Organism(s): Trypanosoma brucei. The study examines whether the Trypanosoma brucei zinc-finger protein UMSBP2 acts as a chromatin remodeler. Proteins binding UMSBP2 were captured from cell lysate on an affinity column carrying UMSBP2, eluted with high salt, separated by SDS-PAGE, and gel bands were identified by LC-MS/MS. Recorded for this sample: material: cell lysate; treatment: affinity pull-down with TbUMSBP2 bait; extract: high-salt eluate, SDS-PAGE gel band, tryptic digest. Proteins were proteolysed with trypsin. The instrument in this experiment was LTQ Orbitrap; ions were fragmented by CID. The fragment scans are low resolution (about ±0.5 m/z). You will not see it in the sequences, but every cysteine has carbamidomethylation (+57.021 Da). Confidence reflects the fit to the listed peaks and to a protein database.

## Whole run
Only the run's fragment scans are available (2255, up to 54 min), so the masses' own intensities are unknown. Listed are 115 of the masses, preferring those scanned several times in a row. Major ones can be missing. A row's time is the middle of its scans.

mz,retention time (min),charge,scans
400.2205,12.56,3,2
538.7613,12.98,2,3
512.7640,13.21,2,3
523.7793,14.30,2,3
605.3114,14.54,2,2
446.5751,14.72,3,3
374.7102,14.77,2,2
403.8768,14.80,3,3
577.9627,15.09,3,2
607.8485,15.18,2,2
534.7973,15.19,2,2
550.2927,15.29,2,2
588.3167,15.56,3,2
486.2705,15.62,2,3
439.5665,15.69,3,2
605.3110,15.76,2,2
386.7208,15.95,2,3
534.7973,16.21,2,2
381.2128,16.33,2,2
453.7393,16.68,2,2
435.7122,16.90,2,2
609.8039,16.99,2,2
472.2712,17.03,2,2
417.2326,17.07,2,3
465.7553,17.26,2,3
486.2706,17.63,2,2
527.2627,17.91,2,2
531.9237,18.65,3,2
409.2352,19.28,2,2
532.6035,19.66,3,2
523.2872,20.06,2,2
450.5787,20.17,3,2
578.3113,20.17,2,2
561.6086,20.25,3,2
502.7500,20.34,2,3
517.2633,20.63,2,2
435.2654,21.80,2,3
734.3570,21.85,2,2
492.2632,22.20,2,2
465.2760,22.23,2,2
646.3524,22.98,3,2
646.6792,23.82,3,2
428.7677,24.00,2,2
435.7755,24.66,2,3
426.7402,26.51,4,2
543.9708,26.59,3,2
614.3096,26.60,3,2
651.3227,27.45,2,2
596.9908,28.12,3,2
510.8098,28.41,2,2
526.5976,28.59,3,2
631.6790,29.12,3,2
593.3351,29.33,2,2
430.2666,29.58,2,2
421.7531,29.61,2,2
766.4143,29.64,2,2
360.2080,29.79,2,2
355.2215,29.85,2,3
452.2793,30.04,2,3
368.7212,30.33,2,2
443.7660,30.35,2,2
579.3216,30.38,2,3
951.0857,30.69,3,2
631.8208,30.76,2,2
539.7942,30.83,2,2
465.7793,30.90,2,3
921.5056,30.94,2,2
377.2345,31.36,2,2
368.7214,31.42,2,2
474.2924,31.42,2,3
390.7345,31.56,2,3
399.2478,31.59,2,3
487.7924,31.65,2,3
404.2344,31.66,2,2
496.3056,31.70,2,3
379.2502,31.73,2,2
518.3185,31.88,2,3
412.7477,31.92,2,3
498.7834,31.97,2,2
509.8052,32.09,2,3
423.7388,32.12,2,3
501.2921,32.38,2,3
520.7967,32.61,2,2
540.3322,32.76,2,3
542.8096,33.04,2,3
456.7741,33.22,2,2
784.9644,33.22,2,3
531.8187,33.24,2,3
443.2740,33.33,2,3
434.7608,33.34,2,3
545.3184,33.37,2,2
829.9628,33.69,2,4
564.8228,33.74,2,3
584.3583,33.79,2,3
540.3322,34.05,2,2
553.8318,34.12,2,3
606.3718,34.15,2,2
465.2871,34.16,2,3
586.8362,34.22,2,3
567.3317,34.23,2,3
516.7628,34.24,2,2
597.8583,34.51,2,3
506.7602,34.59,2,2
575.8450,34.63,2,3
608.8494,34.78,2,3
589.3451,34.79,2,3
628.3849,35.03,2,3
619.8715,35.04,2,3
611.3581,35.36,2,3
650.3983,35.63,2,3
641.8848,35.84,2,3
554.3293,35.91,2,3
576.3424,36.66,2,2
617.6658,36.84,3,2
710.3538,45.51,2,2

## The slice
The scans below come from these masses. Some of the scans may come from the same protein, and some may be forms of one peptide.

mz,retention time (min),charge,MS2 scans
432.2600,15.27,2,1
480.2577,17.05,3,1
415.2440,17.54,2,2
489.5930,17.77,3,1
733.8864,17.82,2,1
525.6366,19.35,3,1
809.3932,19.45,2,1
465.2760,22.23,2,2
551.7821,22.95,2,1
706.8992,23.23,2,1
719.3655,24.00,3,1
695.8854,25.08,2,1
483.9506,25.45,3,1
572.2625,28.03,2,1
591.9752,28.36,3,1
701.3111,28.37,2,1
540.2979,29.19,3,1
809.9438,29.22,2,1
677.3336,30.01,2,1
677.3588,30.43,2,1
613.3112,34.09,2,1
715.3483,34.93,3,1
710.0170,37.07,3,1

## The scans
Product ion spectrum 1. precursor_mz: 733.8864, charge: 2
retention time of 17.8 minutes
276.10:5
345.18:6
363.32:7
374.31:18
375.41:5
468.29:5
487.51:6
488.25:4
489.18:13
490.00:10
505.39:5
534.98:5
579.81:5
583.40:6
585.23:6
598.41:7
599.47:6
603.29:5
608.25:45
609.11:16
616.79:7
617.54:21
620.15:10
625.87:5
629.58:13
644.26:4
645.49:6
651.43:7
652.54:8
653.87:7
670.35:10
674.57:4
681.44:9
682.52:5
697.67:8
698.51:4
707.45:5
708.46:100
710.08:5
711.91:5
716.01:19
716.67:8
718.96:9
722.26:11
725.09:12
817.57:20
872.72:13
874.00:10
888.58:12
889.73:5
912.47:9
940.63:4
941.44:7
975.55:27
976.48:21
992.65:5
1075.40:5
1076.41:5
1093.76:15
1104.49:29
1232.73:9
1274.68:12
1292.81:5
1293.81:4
Explained peaks: 374.31: y(3) +AKR, 489.18: y(4) +D, 617.54: y(5) +K, 817.57: y(7) +SI, 888.58: y(8) +A, 975.55: y(9) +S, 1104.49: y(10) +E, 1232.73: y(11) +Q, 363.32: b(3) +SFQ, 1093.76: b(10), 1292.81: b(12) +AK, 608.25: y(11)-H2O(2+), 681.44: y(12)-H2O(2+), 345.18: b(3)-H2O, 1076.41: b(10)-NH3, 1274.68: b(12)-H2O, 725.09: prec-H2O(2+), 375.41: y(3) isotope, 889.73: y(8) isotope, 976.48: y(9) isotope, 1293.81: b(12) isotope
Sequence: SFQESASIKDAKR, 0.99
From: 69 kDa paraflagellar rod protein (PFRA, P22225)

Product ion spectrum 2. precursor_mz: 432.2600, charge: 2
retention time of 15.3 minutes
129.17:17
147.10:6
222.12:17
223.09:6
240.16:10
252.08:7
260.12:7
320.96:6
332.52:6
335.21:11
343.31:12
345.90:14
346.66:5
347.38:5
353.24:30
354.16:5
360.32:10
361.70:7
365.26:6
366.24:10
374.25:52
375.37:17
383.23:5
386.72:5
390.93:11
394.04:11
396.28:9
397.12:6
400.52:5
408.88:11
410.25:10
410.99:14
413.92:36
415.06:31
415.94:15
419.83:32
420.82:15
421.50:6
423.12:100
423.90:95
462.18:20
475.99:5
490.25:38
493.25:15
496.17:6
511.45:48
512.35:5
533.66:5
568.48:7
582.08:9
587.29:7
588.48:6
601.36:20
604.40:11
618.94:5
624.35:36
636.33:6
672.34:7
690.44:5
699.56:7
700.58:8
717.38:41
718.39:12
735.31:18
Explained peaks: 147.10: y(1) +K, 260.12: y(2) +L, 374.25: y(3) +N, 511.45: y(4) +H, 624.35: y(5) +I, 240.16: b(2) +(pyro)-QK, 353.24: b(3) +I, 490.25: b(4) +H, 604.40: b(5) +N, 717.38: b(6) +L, 129.17: y(1)-H2O, 222.12: b(2)-H2O, 335.21: b(3)-H2O, 587.29: b(5)-NH3, 423.12: prec-H2O(2+), 354.16: b(3) isotope, 375.37: y(3) isotope, 512.35: y(4) isotope, 718.39: b(6) isotope
Sequence: (pyro)-QKIHNLK, 0.99
From: 69 kDa paraflagellar rod protein (PFRA, P22225) (or a close relative)

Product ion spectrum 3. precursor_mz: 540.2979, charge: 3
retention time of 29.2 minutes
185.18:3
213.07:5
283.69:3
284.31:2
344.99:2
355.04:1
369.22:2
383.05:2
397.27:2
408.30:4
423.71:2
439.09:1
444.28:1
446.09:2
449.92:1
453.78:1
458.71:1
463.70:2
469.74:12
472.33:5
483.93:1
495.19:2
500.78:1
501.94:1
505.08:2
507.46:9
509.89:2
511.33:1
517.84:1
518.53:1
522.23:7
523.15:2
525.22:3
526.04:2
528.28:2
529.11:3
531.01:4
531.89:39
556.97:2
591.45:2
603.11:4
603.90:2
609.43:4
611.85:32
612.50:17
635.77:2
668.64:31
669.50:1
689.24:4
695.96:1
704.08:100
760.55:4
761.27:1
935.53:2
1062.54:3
Explained peaks: 472.33: y(4), 609.43: y(5) +H, 1062.54: y(10), 531.89: y(10)(2+), 611.85: y(11)(2+) +C, 408.30: y(11)(3+), 668.64: y(12)(2+) +L, 704.08: y(13)(2+) +A, 469.74: y(13)(3+), 760.55: y(14)(2+) +L, 507.46: y(14)(3+), 213.07: b(2) +VL, 284.31: b(3) +A, 185.18: a(2), 369.22: a(4)
Sequence: VLALCPGEAVHPSLR, 0.99
From: Threonine synthase, putative (Tb07.26A24.1130, Q57X55)

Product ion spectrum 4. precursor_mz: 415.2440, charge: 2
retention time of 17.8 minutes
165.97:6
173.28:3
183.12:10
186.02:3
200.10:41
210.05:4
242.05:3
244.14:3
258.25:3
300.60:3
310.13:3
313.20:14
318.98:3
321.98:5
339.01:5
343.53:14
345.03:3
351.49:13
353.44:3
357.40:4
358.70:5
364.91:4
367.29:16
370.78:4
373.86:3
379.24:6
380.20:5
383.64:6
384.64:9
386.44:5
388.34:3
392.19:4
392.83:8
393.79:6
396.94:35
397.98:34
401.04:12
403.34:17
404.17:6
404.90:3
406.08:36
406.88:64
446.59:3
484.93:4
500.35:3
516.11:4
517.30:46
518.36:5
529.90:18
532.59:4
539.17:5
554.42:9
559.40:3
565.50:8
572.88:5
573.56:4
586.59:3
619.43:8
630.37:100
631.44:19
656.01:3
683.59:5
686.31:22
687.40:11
Explained peaks: 517.30: y(5), 630.37: y(6) +L, 200.10: b(2) +AQ, 313.20: b(3) +L, 554.42: b(6) +AAV, 183.12: b(2)-NH3, 367.29: b(4)-NH3, 406.08: prec-H2O(2+), 518.36: y(5) isotope, 631.44: y(6) isotope
Sequence: AQLAAVEK, 0.98
From: 69 kDa paraflagellar rod protein (PFRA, P22225)

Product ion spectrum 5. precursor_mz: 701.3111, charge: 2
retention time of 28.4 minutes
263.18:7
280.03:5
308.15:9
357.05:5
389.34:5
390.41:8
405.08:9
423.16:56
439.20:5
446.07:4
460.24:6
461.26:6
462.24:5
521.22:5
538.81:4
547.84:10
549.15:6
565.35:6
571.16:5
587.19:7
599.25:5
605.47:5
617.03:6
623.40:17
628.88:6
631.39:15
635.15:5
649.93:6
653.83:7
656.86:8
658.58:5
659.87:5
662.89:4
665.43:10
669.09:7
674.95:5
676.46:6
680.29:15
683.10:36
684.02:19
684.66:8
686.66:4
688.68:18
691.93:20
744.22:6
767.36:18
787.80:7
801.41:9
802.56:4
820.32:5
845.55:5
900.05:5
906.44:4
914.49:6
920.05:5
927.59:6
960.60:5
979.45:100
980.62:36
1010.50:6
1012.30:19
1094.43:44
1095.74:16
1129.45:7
Explained peaks: 623.40: y(5), 767.36: y(7) +GS, 979.45: y(9) +PD, 1094.43: y(10) +D, 547.84: y(10)(2+), 308.15: b(2) +CF, 423.16: b(3) +D, 635.15: b(5) +PD, 405.08: b(3)-H2O, 617.03: b(5)-H2O, 280.03: a(2), 980.62: y(9) isotope
Sequence: CFDPDGSFTTVR, 0.90
From: Mitochondrial RNA binding complex 1 subunit (Tb03.30P12.70, Q57ZF2)

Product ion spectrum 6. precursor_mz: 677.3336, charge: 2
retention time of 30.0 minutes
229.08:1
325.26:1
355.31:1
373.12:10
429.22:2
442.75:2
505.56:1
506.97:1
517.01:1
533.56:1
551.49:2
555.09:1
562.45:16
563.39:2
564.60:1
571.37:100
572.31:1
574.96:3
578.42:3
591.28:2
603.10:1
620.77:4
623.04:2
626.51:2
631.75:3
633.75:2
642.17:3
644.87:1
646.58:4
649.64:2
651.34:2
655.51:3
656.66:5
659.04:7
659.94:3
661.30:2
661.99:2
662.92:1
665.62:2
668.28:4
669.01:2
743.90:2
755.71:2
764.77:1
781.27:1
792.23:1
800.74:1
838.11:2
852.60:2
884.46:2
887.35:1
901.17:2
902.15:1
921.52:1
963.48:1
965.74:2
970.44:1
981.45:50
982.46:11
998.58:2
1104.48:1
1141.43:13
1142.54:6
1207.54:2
Explained peaks: 884.46: y(7), 442.75: y(7)(2+), 981.45: y(8) +P, 1141.43: y(9) +C, 571.37: y(9)(2+), 620.77: y(10)(2+) +V, 373.12: b(3) +LVC, 1207.54: b(10), 562.45: y(9)-H2O(2+), 668.28: prec-H2O(2+), 982.46: y(8) isotope, 1142.54: y(9) isotope
Sequence: LVCPCTFSLEK, 0.99
From: Mitochondrial RNA binding complex 1 subunit (Tb03.30P12.70, Q57ZF2)

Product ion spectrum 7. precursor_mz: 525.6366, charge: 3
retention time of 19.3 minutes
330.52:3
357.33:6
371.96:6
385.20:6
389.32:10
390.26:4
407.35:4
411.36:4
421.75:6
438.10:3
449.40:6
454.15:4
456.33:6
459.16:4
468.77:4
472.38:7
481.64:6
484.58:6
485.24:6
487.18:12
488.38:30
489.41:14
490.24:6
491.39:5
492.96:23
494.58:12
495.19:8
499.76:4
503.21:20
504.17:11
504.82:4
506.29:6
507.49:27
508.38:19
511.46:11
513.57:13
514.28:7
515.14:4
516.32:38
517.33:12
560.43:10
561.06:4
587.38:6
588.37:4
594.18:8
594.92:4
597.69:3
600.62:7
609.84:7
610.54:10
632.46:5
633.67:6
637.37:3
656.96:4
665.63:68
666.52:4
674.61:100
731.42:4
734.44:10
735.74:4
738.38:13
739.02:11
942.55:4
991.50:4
Explained peaks: 389.32: y(3) +QNK, 488.38: y(4) +V, 587.38: y(5) +V, 734.44: y(6) +F, 991.50: y(8) +QE, 560.43: y(9)(2+) +K, 674.61: y(11)(2+) +EV, 738.38: y(12)(2+) +K, 492.96: y(12)(3+), 357.33: b(3) +VKE, 456.33: b(4) +V, 594.18: b(10)(2+), 665.63: y(11)-H2O(2+), 390.26: y(3) isotope
Sequence: VKEVKQEFVVQNK, 0.99
From: Heat shock protein 83 (HSP83, P12861)

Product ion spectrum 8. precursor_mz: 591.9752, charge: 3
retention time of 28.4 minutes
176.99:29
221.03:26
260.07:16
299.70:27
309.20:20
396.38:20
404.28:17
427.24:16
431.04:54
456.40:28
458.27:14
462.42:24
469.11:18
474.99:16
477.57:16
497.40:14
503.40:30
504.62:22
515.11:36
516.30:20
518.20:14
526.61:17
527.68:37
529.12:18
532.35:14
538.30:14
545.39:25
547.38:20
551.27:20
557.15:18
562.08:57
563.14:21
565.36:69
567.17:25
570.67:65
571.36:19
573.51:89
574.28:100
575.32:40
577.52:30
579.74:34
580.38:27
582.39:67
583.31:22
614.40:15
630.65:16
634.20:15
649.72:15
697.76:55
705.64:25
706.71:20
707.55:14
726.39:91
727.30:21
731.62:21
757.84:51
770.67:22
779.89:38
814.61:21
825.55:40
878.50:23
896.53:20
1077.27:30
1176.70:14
Explained peaks: 260.07: y(2) +LK, 299.70: y(6)(2+), 825.55: y(8) +QV, 896.53: y(9) +A, 630.65: y(12)(2+) +SEM(ox), 779.89: y(15)(2+) +LDA, 515.11: b(5), 878.50: b(8) +SEM(ox), 1077.27: b(10) +AQ, 757.84: b(15)(2+), 814.61: b(16)(2+) +L, 427.24: b(4)-NH3, 579.74: b(11)-H2O(2+)
Sequence: SQLDASEM(ox)AQVPVAALK, 0.99
From: 69 kDa paraflagellar rod protein (PFRA, P22225)

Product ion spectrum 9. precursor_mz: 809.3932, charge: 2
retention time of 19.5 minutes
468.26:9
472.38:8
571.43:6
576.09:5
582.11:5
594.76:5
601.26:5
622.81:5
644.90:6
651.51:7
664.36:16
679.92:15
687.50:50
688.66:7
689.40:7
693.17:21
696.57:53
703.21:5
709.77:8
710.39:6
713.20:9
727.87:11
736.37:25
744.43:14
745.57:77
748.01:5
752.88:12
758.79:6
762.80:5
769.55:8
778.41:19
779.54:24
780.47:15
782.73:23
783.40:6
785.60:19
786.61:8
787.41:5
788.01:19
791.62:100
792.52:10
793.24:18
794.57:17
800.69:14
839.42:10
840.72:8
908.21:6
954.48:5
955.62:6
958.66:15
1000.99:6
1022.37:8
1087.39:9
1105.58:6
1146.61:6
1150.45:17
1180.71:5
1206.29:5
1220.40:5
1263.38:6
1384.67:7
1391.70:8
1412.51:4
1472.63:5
Explained peaks: 468.26: y(4), 710.39: y(6) +NK, 839.42: y(7) +E, 954.48: y(8) +D, 1105.58: y(9) +E(na), 1391.70: y(12) +GQT, 696.57: y(12)(2+), 752.88: y(13)(2+) +I, 664.36: b(6), 1022.37: b(9) +DEN, 1150.45: b(10) +K, 1384.67: b(12) +SF, 736.37: b(13)(2+) +S, 1087.39: y(9)-H2O, 687.50: y(12)-H2O(2+), 800.69: prec-H2O(2+)
Sequence: IIGQTEDENKSFSK and a sodium ion in place of a proton (+21.982 Da), position not fixed by the fragments, 0.90
From: 69 kDa paraflagellar rod protein (PFRA, P22225)

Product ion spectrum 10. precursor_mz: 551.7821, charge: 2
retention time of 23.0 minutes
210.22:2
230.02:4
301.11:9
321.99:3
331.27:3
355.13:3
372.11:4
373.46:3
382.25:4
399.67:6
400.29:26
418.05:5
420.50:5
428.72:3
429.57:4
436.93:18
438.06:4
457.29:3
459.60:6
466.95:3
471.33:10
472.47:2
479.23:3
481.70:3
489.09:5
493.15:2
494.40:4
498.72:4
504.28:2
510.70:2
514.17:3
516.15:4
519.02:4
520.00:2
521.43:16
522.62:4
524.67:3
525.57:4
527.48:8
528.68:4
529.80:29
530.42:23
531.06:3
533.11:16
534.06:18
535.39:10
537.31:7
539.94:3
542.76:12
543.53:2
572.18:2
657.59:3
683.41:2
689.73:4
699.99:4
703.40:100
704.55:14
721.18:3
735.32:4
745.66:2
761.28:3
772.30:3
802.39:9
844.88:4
Explained peaks: 331.27: y(3) +SPK, 703.40: y(6) +PFQ, 802.39: y(7) +V, 230.02: b(2) +DN, 301.11: b(3) +A, 400.29: b(4) +V, 772.30: b(7) +PFQ, 382.25: b(4)-H2O, 479.23: b(5)-H2O, 372.11: a(4), 542.76: prec-H2O(2+), 704.55: y(6) isotope
Sequence: DNAVPFQSPK, 0.99
From: Mitochondrial RNA binding complex 1 subunit (Tb03.30P12.70, Q57ZF2)

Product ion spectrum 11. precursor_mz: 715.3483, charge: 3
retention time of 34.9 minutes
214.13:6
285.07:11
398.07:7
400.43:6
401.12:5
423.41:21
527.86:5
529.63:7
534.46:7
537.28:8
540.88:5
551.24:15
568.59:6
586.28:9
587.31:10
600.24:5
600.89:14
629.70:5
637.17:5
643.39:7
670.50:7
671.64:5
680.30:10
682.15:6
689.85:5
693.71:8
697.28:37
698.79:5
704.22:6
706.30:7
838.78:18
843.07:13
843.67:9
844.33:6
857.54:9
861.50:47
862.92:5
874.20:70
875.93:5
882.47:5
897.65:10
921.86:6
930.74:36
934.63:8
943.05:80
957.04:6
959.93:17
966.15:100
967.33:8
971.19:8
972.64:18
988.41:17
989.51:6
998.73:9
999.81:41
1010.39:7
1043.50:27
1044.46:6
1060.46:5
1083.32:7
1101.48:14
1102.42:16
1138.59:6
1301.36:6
Explained peaks: 423.41: y(3) +YIK, 586.28: y(4) +Y, 843.67: y(6) +EQ, 972.64: y(7) +E, 1043.50: y(8) +A, 838.78: y(14)(2+), 874.20: y(15)(2+) +A, 930.74: y(16)(2+) +I, 966.15: y(17)(2+) +A, 214.13: b(2) +NV, 285.07: b(3) +A, 398.07: b(4) +I, 988.41: b(10), 1101.48: b(11) +I, 551.24: b(11)(2+), 861.50: b(16)(2+), 943.05: b(17)(2+) +Y, 999.81: b(18)(2+) +I, 697.28: y(5)-NH3, 1138.59: y(9)-H2O, 989.51: b(10) isotope, 1044.46: y(8) isotope
Sequence: NVAIADGEM(ox)AIAEEQYYIK, 0.99
From: 69 kDa paraflagellar rod protein (PFRA, P22225)

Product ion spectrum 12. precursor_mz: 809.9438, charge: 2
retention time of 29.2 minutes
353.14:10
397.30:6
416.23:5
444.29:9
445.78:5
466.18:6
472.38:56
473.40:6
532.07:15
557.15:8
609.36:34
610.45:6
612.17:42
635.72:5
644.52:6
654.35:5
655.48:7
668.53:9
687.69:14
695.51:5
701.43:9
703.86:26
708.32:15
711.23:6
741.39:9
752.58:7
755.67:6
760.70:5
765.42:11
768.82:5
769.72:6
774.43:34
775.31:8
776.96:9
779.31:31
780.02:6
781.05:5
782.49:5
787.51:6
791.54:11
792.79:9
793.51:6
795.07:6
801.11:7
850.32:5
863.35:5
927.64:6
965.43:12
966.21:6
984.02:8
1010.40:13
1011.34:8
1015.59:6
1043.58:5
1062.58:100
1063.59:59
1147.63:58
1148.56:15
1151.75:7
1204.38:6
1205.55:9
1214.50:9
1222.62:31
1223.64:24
Same neutral mass as scan 3, in a different charge state and at about the same time. Recurring here: scan 3's y(4), y(5), y(10), y(10)(2+), y(11)(2+), y(12)(2+) and y(13)(2+).
Explained peaks: 472.38: y(4), 609.36: y(5) +H, 708.32: y(6) +V, 779.31: y(7) +A, 965.43: y(9) +GE, 1062.58: y(10) +P, 532.07: y(10)(2+), 1222.62: y(11) +C, 612.17: y(11)(2+), 668.53: y(12)(2+) +L, 703.86: y(13)(2+) +A, 397.30: b(4), 557.15: b(5) +C, 654.35: b(6) +P, 711.23: b(7) +G, 1010.40: b(10) +EAV, 1147.63: b(11) +H, 1205.55: y(11)-NH3, 801.11: prec-H2O(2+), 473.40: y(4) isotope, 610.45: y(5) isotope, 1011.34: b(10) isotope, 1063.59: y(10) isotope, 1148.56: b(11) isotope, 1223.64: y(11) isotope
Sequence: VLALCPGEAVHPSLR, 0.99
From: Threonine synthase, putative (Tb07.26A24.1130, Q57X55)

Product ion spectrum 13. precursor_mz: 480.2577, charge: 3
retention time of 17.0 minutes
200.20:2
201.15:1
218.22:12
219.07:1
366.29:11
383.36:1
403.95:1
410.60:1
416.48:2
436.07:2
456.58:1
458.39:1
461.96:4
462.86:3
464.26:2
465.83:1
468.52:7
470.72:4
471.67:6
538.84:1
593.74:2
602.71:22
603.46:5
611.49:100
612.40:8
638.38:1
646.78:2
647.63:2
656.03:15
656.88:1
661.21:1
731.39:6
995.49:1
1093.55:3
Explained peaks: 218.22: y(2) +AK, 366.29: y(7)(2+), 656.03: y(12)(2+), 611.49: b(11)(2+), 602.71: b(11)-H2O(2+) or b(11)-NH3(2+)
Sequence: KSFQESASIKDAK, 0.99
From: 69 kDa paraflagellar rod protein (PFRA, P22225)

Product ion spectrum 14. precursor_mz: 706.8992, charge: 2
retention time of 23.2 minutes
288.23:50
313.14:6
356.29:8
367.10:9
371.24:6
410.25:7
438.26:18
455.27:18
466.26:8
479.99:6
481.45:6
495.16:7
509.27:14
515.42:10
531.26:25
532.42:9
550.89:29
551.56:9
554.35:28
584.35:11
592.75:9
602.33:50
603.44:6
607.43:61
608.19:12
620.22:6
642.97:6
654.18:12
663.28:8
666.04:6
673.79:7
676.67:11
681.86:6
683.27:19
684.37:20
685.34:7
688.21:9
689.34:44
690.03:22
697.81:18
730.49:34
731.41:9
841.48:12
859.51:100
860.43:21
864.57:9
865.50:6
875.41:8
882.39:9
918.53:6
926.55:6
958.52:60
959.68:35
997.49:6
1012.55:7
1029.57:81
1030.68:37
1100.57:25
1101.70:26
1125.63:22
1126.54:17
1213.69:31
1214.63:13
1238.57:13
Relative to scan 4, the neutral mass is about 583.31 Da heavier. The peaks in common include scan 4's b(3) and b(6). Shifted by that mass: scan 4's y(5) to 1100.57 (y(10) here), y(6) to 1213.69 (y(11) here).
Explained peaks: 288.23: y(2) +IR, 531.26: y(4) +NE, 602.33: y(5) +A, 730.49: y(6) +K, 859.51: y(7) +E, 958.52: y(8) +V, 479.99: y(8)(2+), 1029.57: y(9) +A, 515.42: y(9)(2+), 1100.57: y(10) +A, 550.89: y(10)(2+), 1213.69: y(11) +L, 607.43: y(11)(2+), 313.14: b(3) +AQL, 455.27: b(5) +AA, 554.35: b(6) +V, 683.27: b(7) +E, 882.39: b(9) +KA, 1125.63: b(11) +NE, 1238.57: b(12) +I, 584.35: y(5)-H2O, 841.48: y(7)-H2O, 1012.55: y(9)-NH3, 367.10: b(4)-NH3, 438.26: b(5)-NH3, 864.57: b(9)-H2O, 356.29: a(4), 697.81: prec-H2O(2+), 532.42: y(4) isotope, 603.44: y(5) isotope, 731.41: y(6) isotope, 860.43: y(7) isotope, 959.68: y(8) isotope, 1030.68: y(9) isotope, 1126.54: b(11) isotope, 1214.63: y(11) isotope
Sequence: AQLAAVEKANEIR, 0.99
From: 69 kDa paraflagellar rod protein (PFRA, P22225)

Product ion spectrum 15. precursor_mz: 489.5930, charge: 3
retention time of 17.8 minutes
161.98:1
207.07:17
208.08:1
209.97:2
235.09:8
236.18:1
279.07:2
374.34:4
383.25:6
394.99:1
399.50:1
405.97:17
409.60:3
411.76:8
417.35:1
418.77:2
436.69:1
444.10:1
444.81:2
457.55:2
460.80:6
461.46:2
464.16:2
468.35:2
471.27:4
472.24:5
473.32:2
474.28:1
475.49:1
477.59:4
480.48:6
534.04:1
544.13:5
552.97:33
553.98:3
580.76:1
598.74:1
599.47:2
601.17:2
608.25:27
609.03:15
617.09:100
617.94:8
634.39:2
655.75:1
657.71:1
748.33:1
Explained peaks: 374.34: y(3) +AKR, 552.97: y(10)(2+), 617.09: y(11)(2+) +Q, 411.76: y(11)(3+), 460.80: y(12)(3+) +F, 235.09: b(2) +SF, 471.27: y(4)-H2O, 472.24: y(4)-NH3, 207.07: a(2), 405.97: y(11)-H2O(3+) or y(11)-NH3(3+), 608.25: y(11)-H2O(2+) or y(11)-NH3(2+), 473.32: y(4)-NH3 isotope
Sequence: SFQESASIKDAKR, 0.95
From: 69 kDa paraflagellar rod protein (PFRA, P22225)

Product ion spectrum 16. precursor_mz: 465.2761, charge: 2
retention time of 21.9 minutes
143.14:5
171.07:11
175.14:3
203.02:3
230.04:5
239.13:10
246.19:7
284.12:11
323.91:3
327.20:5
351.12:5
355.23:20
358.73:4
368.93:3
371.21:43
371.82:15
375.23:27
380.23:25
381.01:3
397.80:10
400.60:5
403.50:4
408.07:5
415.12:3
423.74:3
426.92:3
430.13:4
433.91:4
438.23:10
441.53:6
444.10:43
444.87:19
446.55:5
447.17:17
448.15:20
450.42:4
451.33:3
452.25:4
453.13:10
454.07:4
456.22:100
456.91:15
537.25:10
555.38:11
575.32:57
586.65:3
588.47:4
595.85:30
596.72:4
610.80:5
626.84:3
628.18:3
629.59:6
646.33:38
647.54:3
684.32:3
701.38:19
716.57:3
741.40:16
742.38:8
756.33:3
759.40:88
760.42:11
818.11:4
Explained peaks: 175.14: y(1) +R, 246.19: y(2) +A, 375.23: y(3) +E, 575.32: y(5) +TV, 646.33: y(6) +A, 759.40: y(7) +L, 380.23: y(7)(2+), 171.07: b(2) +AV, 284.12: b(3) +L, 355.23: b(4) +A, 555.38: b(6) +TV, 684.32: b(7) +E, 741.40: y(7)-H2O, 371.21: y(7)-H2O(2+), 438.23: b(5)-H2O, 537.25: b(6)-H2O, 143.14: a(2), 327.20: a(4), 760.42: y(7) isotope
Sequence: AVLATVEAR, 0.99
From: Threonine synthase, putative (Tb07.26A24.1130, Q57X55)

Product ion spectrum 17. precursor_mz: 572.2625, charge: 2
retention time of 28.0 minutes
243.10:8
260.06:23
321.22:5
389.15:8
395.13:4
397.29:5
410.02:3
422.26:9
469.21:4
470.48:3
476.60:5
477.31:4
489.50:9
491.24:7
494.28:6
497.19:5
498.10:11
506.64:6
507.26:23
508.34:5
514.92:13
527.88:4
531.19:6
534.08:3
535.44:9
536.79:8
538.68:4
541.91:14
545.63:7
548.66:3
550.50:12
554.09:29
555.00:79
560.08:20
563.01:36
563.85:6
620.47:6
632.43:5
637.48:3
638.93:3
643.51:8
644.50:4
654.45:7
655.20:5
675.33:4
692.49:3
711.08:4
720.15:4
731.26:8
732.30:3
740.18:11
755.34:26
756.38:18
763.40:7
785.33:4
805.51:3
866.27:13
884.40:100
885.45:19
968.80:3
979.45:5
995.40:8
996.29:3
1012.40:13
Explained peaks: 321.22: y(3) +SSK, 507.26: y(4) +W, 755.34: y(6) +TF, 884.40: y(7) +E, 1012.40: y(8) +Q, 260.06: b(2) +MQ, 389.15: b(3) +E, 995.40: y(8)-NH3, 243.10: b(2)-NH3, 979.45: b(8)-H2O, 563.01: prec-H2O(2+), 508.34: y(4) isotope, 885.45: y(7) isotope, 996.29: y(8)-NH3 isotope
Sequence: MQETFWSSK, 0.99
From: Threonine synthase, putative (Tb07.26A24.1130, Q57X55)

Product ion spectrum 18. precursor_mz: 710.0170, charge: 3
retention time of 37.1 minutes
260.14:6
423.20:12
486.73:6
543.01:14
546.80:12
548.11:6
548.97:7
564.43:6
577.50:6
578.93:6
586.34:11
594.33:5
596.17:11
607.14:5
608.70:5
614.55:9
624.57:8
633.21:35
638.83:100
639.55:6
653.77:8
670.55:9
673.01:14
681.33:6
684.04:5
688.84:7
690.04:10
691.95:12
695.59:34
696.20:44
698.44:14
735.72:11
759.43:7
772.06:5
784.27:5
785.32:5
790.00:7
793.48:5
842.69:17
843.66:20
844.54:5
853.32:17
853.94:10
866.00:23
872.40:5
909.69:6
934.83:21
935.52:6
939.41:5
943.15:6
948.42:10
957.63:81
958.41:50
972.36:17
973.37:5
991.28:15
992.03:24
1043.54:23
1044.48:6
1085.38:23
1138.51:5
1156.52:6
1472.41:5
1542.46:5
Against scan 11, the neutral mass is about 15.99 Da lighter. Recurring here: that scan's y(3), y(4) and y(8). Moved by the same mass, divided by the ion's charge: scan 11's b(11) to 1085.38, b(11)(2+) to 543.01, b(16)(2+) to 853.32, b(17)(2+) to 934.83, y(15)(2+) to 866.00.
Explained peaks: 260.14: y(2) +IK, 423.20: y(3) +Y, 586.34: y(4) +Y, 1043.54: y(8), 614.55: y(10)(2+) +AI, 866.00: y(15)(2+), 957.63: y(17)(2+) +AI, 1085.38: b(11), 543.01: b(11)(2+), 1542.46: b(15), 772.06: b(15)(2+), 853.32: b(16)(2+) +Y, 934.83: b(17)(2+) +Y, 991.28: b(18)(2+) +I, 696.20: y(5)-H2O, 735.72: y(12)-H2O(2+) or y(12)-NH3(2+), 972.36: y(7) or b(10), 1044.48: y(8) isotope
Sequence: NVAIADGEMAIAEEQYYIK, 0.99
From: 69 kDa paraflagellar rod protein (PFRA, P22225)

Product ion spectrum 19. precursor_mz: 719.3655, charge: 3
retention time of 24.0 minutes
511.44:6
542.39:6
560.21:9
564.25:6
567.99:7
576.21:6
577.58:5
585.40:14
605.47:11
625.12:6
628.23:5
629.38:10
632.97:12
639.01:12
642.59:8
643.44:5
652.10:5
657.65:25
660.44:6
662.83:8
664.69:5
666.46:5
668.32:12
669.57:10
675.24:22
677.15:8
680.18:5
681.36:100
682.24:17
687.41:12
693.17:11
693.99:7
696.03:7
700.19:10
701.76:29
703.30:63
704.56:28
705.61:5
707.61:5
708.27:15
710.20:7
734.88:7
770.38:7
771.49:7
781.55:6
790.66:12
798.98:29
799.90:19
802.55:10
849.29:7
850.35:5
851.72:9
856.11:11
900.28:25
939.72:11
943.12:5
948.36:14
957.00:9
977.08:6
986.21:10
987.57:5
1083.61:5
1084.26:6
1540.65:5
Explained peaks: 703.30: y(6), 802.55: y(7) +V, 987.57: y(9) +NA, 734.88: y(13)(2+), 798.98: y(14)(2+) +K, 900.28: y(16)(2+) +SD, 657.65: y(18)(3+) +GN, 681.36: y(19)(3+) +A, 560.21: b(6), 585.40: b(11)(2+), 642.59: b(12)(2+) +N, 957.00: y(17)(2+) or b(18)(2+)
Sequence: DAGNSDKPLRDNAVPFQSPK, 0.99
From: Mitochondrial RNA binding complex 1 subunit (Tb03.30P12.70, Q57ZF2)

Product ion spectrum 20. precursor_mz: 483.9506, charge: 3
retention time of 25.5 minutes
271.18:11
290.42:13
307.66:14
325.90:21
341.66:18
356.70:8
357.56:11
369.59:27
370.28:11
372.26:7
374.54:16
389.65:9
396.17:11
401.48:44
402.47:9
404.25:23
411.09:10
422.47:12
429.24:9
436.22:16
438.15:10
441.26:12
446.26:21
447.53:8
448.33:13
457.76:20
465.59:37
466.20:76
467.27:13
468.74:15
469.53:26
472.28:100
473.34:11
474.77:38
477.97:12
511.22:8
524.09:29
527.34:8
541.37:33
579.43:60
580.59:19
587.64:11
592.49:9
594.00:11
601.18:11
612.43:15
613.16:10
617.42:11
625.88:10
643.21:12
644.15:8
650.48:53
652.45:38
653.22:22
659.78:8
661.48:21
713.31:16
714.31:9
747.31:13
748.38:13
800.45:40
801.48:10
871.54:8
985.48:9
Explained peaks: 404.25: y(3) +WAK, 541.37: y(4) +H, 271.18: y(4)(2+), 612.43: y(5) +A, 713.31: y(6) +T, 800.45: y(7) +S, 871.54: y(8) +A, 436.22: y(8)(2+), 466.20: b(4), 579.43: b(5) +I, 290.42: b(5)(2+), 650.48: b(6) +A, 325.90: b(6)(2+), 524.09: b(10)(2+), 652.45: b(12)(2+) +WA, 448.33: b(4)-H2O, 467.27: b(4) isotope, 580.59: b(5) isotope, 714.31: y(6) isotope, 801.48: y(7) isotope
Sequence: RPLVIASTAHWAK, 0.99
From: Threonine synthase, putative (Tb07.26A24.1130, Q57X55)

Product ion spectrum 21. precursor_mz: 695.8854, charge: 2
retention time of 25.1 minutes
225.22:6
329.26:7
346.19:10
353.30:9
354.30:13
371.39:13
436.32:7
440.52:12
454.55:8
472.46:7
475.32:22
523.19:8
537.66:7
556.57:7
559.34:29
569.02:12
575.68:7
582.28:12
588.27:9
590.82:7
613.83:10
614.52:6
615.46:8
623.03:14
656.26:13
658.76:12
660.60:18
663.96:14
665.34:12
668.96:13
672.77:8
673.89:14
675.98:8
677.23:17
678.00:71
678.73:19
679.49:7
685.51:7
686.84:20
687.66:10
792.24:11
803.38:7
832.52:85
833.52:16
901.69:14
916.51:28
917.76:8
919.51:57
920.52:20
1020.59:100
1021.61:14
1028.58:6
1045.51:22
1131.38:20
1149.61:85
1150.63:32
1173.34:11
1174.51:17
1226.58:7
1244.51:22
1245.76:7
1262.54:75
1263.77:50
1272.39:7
Explained peaks: 346.19: y(3) +QAK, 475.32: y(4) +E, 588.27: y(5) +I, 832.52: y(7) +PF, 919.51: y(8) +S, 1020.59: y(9) +T, 1149.61: y(10) +E, 1262.54: y(11) +L, 371.39: b(3) +KLE, 472.46: b(4) +T, 559.34: b(5) +S, 656.26: b(6) +P, 803.38: b(7) +F, 916.51: b(8) +I, 1045.51: b(9) +E, 329.26: y(3)-NH3, 225.22: b(2)-NH3, 353.30: b(3)-H2O, 354.30: b(3)-NH3, 1028.58: b(9)-NH3, 1226.58: b(11)-H2O, 623.03: b(11)(2+) or y(11)-H2O(2+), 686.84: prec-H2O(2+), 833.52: y(7) isotope, 920.52: y(8) isotope, 1021.61: y(9) isotope, 1150.63: y(10) isotope
Sequence: KLETSPFIEQAK, 0.99
From: a variant or close relative of Heat shock protein 83 (HSP83, P12861)

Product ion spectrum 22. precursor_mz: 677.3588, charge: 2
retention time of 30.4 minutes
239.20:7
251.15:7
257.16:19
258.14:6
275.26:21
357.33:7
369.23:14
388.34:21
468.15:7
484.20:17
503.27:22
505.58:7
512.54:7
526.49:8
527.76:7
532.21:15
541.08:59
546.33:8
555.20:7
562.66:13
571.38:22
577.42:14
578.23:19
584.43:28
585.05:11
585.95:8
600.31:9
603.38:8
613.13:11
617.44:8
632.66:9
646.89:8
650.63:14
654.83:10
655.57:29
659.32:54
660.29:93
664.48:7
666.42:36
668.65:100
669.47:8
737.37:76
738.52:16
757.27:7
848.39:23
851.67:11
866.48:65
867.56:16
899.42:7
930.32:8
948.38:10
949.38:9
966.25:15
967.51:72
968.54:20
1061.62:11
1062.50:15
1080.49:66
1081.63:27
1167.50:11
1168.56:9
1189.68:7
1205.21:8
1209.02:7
Explained peaks: 275.26: y(2) +KK, 388.34: y(3) +I, 503.27: y(4) +D, 666.42: y(5) +Y, 737.37: y(6) +A, 866.48: y(7) +E, 967.51: y(8) +T, 484.20: y(8)(2+), 1080.49: y(9) +L, 541.08: y(9)(2+), 1167.50: y(10) +S, 584.43: y(10)(2+), 617.44: b(5), 257.16: y(2)-H2O, 369.23: b(3)-H2O, 948.38: b(8)-H2O, 1189.68: b(10)-H2O, 1062.50: y(9)-H2O or b(9)-NH3, 668.65: prec-H2O(2+), 738.52: y(6) isotope, 867.56: y(7) isotope, 968.54: y(8) isotope, 1081.63: y(9) isotope, 1168.56: y(10) isotope
Sequence: WSLTEAYDIKK, 0.99
From: 69 kDa paraflagellar rod protein (PFRA, P22225)

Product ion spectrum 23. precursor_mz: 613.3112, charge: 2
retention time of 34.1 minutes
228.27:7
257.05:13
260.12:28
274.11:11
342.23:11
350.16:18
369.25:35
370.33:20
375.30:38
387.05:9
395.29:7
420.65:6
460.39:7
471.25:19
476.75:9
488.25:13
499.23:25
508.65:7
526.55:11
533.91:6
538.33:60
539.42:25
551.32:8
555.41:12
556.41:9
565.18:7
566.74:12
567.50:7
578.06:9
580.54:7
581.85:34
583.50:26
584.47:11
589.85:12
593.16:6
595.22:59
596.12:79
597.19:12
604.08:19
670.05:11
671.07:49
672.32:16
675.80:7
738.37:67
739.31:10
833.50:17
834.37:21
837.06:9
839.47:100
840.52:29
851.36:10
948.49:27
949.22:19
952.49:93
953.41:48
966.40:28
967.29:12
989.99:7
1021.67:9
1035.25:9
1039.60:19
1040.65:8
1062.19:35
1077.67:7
Against scan 22, the neutral mass is about 128.10 Da lighter. Moved by the same mass: that scan's y(3) to 260.12 (y(2) here), y(4) to 375.30 (y(3) here), y(5) to 538.33 (y(4) here), y(7) to 738.37 (y(6) here), y(8) to 839.47 (y(7) here).
Explained peaks: 260.12: y(2) +IK, 375.30: y(3) +D, 538.33: y(4) +Y, 738.37: y(6) +EA, 839.47: y(7) +T, 952.49: y(8) +L, 476.75: y(8)(2+), 1039.60: y(9) +S, 274.11: b(2) +WS, 488.25: b(4) +LT, 851.36: b(7) +EAY, 966.40: b(8) +D, 369.25: b(3)-H2O, 948.49: b(8)-H2O, 460.39: a(4), 539.42: y(4) isotope, 739.31: y(6) isotope, 840.52: y(7) isotope, 953.41: y(8) isotope, 967.29: b(8) isotope, 1040.65: y(9) isotope
Sequence: WSLTEAYDIK, 0.99
From: 69 kDa paraflagellar rod protein (PFRA, P22225)

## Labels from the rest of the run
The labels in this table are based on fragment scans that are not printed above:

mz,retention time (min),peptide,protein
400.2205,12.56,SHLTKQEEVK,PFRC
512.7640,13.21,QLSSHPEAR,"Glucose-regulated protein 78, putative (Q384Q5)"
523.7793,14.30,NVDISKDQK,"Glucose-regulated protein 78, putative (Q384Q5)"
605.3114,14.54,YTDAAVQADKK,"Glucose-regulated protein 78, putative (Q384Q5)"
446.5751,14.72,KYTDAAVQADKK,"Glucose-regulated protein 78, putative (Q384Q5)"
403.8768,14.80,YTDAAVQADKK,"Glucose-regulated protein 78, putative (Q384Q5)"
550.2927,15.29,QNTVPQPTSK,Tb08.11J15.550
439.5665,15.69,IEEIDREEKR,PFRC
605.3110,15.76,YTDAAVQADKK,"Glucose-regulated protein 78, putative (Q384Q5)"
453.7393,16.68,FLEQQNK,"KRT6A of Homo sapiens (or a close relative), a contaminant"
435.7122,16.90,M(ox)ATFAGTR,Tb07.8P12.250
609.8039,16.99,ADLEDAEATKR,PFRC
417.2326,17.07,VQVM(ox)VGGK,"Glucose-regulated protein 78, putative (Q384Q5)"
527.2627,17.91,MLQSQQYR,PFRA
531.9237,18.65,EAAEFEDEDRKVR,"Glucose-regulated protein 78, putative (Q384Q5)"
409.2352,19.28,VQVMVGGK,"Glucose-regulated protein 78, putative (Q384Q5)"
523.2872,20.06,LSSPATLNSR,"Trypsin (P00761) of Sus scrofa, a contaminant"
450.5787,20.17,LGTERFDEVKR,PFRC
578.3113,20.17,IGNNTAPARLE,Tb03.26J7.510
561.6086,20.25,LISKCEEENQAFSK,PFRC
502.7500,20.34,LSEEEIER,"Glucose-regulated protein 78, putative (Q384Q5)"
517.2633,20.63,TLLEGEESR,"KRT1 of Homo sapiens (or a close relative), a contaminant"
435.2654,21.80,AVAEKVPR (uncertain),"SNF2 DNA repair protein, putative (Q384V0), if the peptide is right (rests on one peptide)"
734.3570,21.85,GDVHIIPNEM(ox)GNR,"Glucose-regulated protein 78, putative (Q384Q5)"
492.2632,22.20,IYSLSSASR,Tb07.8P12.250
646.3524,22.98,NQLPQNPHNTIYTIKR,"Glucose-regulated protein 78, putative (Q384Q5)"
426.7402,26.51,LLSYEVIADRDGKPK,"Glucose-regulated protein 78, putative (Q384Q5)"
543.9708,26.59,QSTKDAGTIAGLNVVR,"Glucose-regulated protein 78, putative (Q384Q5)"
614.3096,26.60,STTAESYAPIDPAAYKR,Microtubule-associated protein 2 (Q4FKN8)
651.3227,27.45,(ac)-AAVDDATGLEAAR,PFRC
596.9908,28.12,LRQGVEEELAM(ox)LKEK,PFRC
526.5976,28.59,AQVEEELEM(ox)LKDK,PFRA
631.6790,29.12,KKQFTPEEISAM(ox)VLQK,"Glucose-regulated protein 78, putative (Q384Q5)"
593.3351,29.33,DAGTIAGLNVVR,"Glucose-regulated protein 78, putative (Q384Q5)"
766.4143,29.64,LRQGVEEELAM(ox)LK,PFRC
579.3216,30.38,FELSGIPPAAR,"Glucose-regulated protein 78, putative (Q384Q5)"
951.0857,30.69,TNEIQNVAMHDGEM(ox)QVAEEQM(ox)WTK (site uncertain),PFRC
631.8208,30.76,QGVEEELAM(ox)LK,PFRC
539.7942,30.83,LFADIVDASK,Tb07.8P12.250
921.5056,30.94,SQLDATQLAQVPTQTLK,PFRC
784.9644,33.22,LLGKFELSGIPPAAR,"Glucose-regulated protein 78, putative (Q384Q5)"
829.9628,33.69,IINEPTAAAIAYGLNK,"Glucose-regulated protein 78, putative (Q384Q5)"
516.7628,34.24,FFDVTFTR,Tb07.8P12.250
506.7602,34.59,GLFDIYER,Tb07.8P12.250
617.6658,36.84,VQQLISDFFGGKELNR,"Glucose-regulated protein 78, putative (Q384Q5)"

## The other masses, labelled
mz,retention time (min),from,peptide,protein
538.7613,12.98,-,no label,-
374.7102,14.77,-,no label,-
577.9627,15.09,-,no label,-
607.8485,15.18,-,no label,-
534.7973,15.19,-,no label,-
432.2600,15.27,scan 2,(pyro)-QKIHNLK,PFRA (or a close relative)
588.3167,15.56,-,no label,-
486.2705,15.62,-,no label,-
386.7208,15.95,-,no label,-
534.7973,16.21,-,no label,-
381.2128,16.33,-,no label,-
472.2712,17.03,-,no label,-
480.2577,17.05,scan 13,KSFQESASIKDAK,PFRA
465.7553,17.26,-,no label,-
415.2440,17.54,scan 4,AQLAAVEK,PFRA
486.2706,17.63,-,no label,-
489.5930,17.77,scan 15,SFQESASIKDAKR,PFRA
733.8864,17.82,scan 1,SFQESASIKDAKR,PFRA
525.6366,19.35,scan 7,VKEVKQEFVVQNK,HSP83
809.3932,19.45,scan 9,IIGQTEDENKSFSK with a sodium ion in place of a proton (+21.982 Da) (unlocalised),PFRA
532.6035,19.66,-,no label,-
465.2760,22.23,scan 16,AVLATVEAR,"Threonine synthase, putative (Q57X55)"
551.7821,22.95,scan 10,DNAVPFQSPK,Tb03.30P12.70
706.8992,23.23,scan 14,AQLAAVEKANEIR,PFRA
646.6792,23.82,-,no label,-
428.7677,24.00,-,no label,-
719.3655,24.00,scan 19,DAGNSDKPLRDNAVPFQSPK,Tb03.30P12.70
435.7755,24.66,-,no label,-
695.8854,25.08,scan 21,KLETSPFIEQAK,a variant or close relative of HSP83
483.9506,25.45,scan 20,RPLVIASTAHWAK,"Threonine synthase, putative (Q57X55)"
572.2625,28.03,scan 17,MQETFWSSK,"Threonine synthase, putative (Q57X55)"
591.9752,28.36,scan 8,SQLDASEM(ox)AQVPVAALK,PFRA
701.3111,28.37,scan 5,CFDPDGSFTTVR,Tb03.30P12.70
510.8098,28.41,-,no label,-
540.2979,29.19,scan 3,VLALCPGEAVHPSLR,"Threonine synthase, putative (Q57X55)"
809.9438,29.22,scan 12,VLALCPGEAVHPSLR,"Threonine synthase, putative (Q57X55)"
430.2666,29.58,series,"probably a PEG-type polymer or detergent, in a series 44.026 Da apart in neutral mass",-
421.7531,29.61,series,"probably a PEG-type polymer or detergent, in a series 44.026 Da apart in neutral mass",-
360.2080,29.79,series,"probably a PEG-type polymer or detergent, in a series 44.026 Da apart in neutral mass",-
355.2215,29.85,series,"probably a PEG-type polymer or detergent, in a series 44.026 Da apart in neutral mass",-
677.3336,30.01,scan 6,LVCPCTFSLEK,Tb03.30P12.70
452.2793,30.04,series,"probably a PEG-type polymer or detergent, in a series 44.026 Da apart in neutral mass",-
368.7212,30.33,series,"probably a PEG-type polymer or detergent, in a series 44.026 Da apart in neutral mass",-
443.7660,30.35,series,"probably a PEG-type polymer or detergent, in a series 44.026 Da apart in neutral mass",-
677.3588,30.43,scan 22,WSLTEAYDIKK,PFRA
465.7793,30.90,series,"probably a PEG-type polymer or detergent, in a series 44.026 Da apart in neutral mass",-
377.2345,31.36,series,"probably a PEG-type polymer or detergent, in a series 44.026 Da apart in neutral mass",-
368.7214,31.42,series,"probably a PEG-type polymer or detergent, in a series 44.026 Da apart in neutral mass",-
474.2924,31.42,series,"probably a PEG-type polymer or detergent, in a series 44.026 Da apart in neutral mass",-
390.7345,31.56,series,"probably a PEG-type polymer or detergent, in a series 44.026 Da apart in neutral mass",-
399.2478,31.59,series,"probably a PEG-type polymer or detergent, in a series 44.026 Da apart in neutral mass",-
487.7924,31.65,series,"probably a PEG-type polymer or detergent, in a series 44.026 Da apart in neutral mass",-
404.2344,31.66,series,"probably a PEG-type polymer or detergent, in a series 44.026 Da apart in neutral mass",-
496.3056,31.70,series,"probably a PEG-type polymer or detergent, in a series 44.026 Da apart in neutral mass",-
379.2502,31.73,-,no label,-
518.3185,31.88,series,"probably a PEG-type polymer or detergent, in a series 44.026 Da apart in neutral mass",-
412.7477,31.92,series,"probably a PEG-type polymer or detergent, in a series 44.026 Da apart in neutral mass",-
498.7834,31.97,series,"probably a PEG-type polymer or detergent, in a series 44.026 Da apart in neutral mass",-
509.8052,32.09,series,"probably a PEG-type polymer or detergent, in a series 44.026 Da apart in neutral mass",-
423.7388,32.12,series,"probably a PEG-type polymer or detergent, in a series 44.026 Da apart in neutral mass",-
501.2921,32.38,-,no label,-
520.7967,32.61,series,"probably a PEG-type polymer or detergent, in a series 44.026 Da apart in neutral mass",-
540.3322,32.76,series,"probably a PEG-type polymer or detergent, in a series 44.026 Da apart in neutral mass",-
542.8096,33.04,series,"probably a PEG-type polymer or detergent, in a series 44.026 Da apart in neutral mass",-
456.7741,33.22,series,"probably a PEG-type polymer or detergent, in a series 44.026 Da apart in neutral mass",-
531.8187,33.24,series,"probably a PEG-type polymer or detergent, in a series 44.026 Da apart in neutral mass",-
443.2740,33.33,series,"probably a PEG-type polymer or detergent, in a series 44.026 Da apart in neutral mass",-
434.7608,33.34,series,"probably a PEG-type polymer or detergent, in a series 44.026 Da apart in neutral mass",-
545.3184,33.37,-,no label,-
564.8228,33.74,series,"probably a PEG-type polymer or detergent, in a series 44.026 Da apart in neutral mass",-
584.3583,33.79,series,"probably a PEG-type polymer or detergent, in a series 44.026 Da apart in neutral mass",-
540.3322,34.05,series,"probably a PEG-type polymer or detergent, in a series 44.026 Da apart in neutral mass",-
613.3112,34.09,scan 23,WSLTEAYDIK,PFRA
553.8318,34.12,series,"probably a PEG-type polymer or detergent, in a series 44.026 Da apart in neutral mass",-
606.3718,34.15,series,"probably a PEG-type polymer or detergent, in a series 44.026 Da apart in neutral mass",-
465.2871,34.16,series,"probably a PEG-type polymer or detergent, in a series 44.026 Da apart in neutral mass",-
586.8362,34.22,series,"probably a PEG-type polymer or detergent, in a series 44.026 Da apart in neutral mass",-
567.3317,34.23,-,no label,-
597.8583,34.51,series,"probably a PEG-type polymer or detergent, in a series 44.026 Da apart in neutral mass",-
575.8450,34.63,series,"probably a PEG-type polymer or detergent, in a series 44.026 Da apart in neutral mass",-
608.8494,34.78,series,"probably a PEG-type polymer or detergent, in a series 44.026 Da apart in neutral mass",-
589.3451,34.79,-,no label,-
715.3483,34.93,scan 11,NVAIADGEM(ox)AIAEEQYYIK,PFRA
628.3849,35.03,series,"probably a PEG-type polymer or detergent, in a series 44.026 Da apart in neutral mass",-
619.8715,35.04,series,"probably a PEG-type polymer or detergent, in a series 44.026 Da apart in neutral mass",-
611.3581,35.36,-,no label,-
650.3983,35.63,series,"probably a PEG-type polymer or detergent, in a series 44.026 Da apart in neutral mass",-
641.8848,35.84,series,"probably a PEG-type polymer or detergent, in a series 44.026 Da apart in neutral mass",-
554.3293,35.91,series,"probably a PEG-type polymer or detergent, in a series 44.026 Da apart in neutral mass",-
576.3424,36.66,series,"probably a PEG-type polymer or detergent, in a series 44.026 Da apart in neutral mass",-
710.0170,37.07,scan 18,NVAIADGEMAIAEEQYYIK,PFRA
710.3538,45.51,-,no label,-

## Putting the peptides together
- Scans 1, 2, 4, 8, 9, 11, 13, 14, 15, 18, 22 and 23: 10 peptides of 69 kDa paraflagellar rod protein (PFRA, P22225). These scans cover residues 34-40, 88-98, 167-183, 207-238, 255-268 and 275-288 of its 600 residues. 1 of the peptides could also come from a close relative.
- Scans 3, 12, 16, 17 and 20: 4 peptides of Threonine synthase, putative (Tb07.26A24.1130, Q57X55). These scans cover residues 519-527, 571-583 and 620-643 of its 675 residues.
- Scans 5, 6, 10 and 19: 4 peptides of Mitochondrial RNA binding complex 1 subunit (Tb03.30P12.70, Q57ZF2). These scans cover residues 103-113, 265-284 and 514-525 of its 668 residues.
- Scans 7 and 21: 2 peptides of Heat shock protein 83 (HSP83, P12861) or of its close relatives.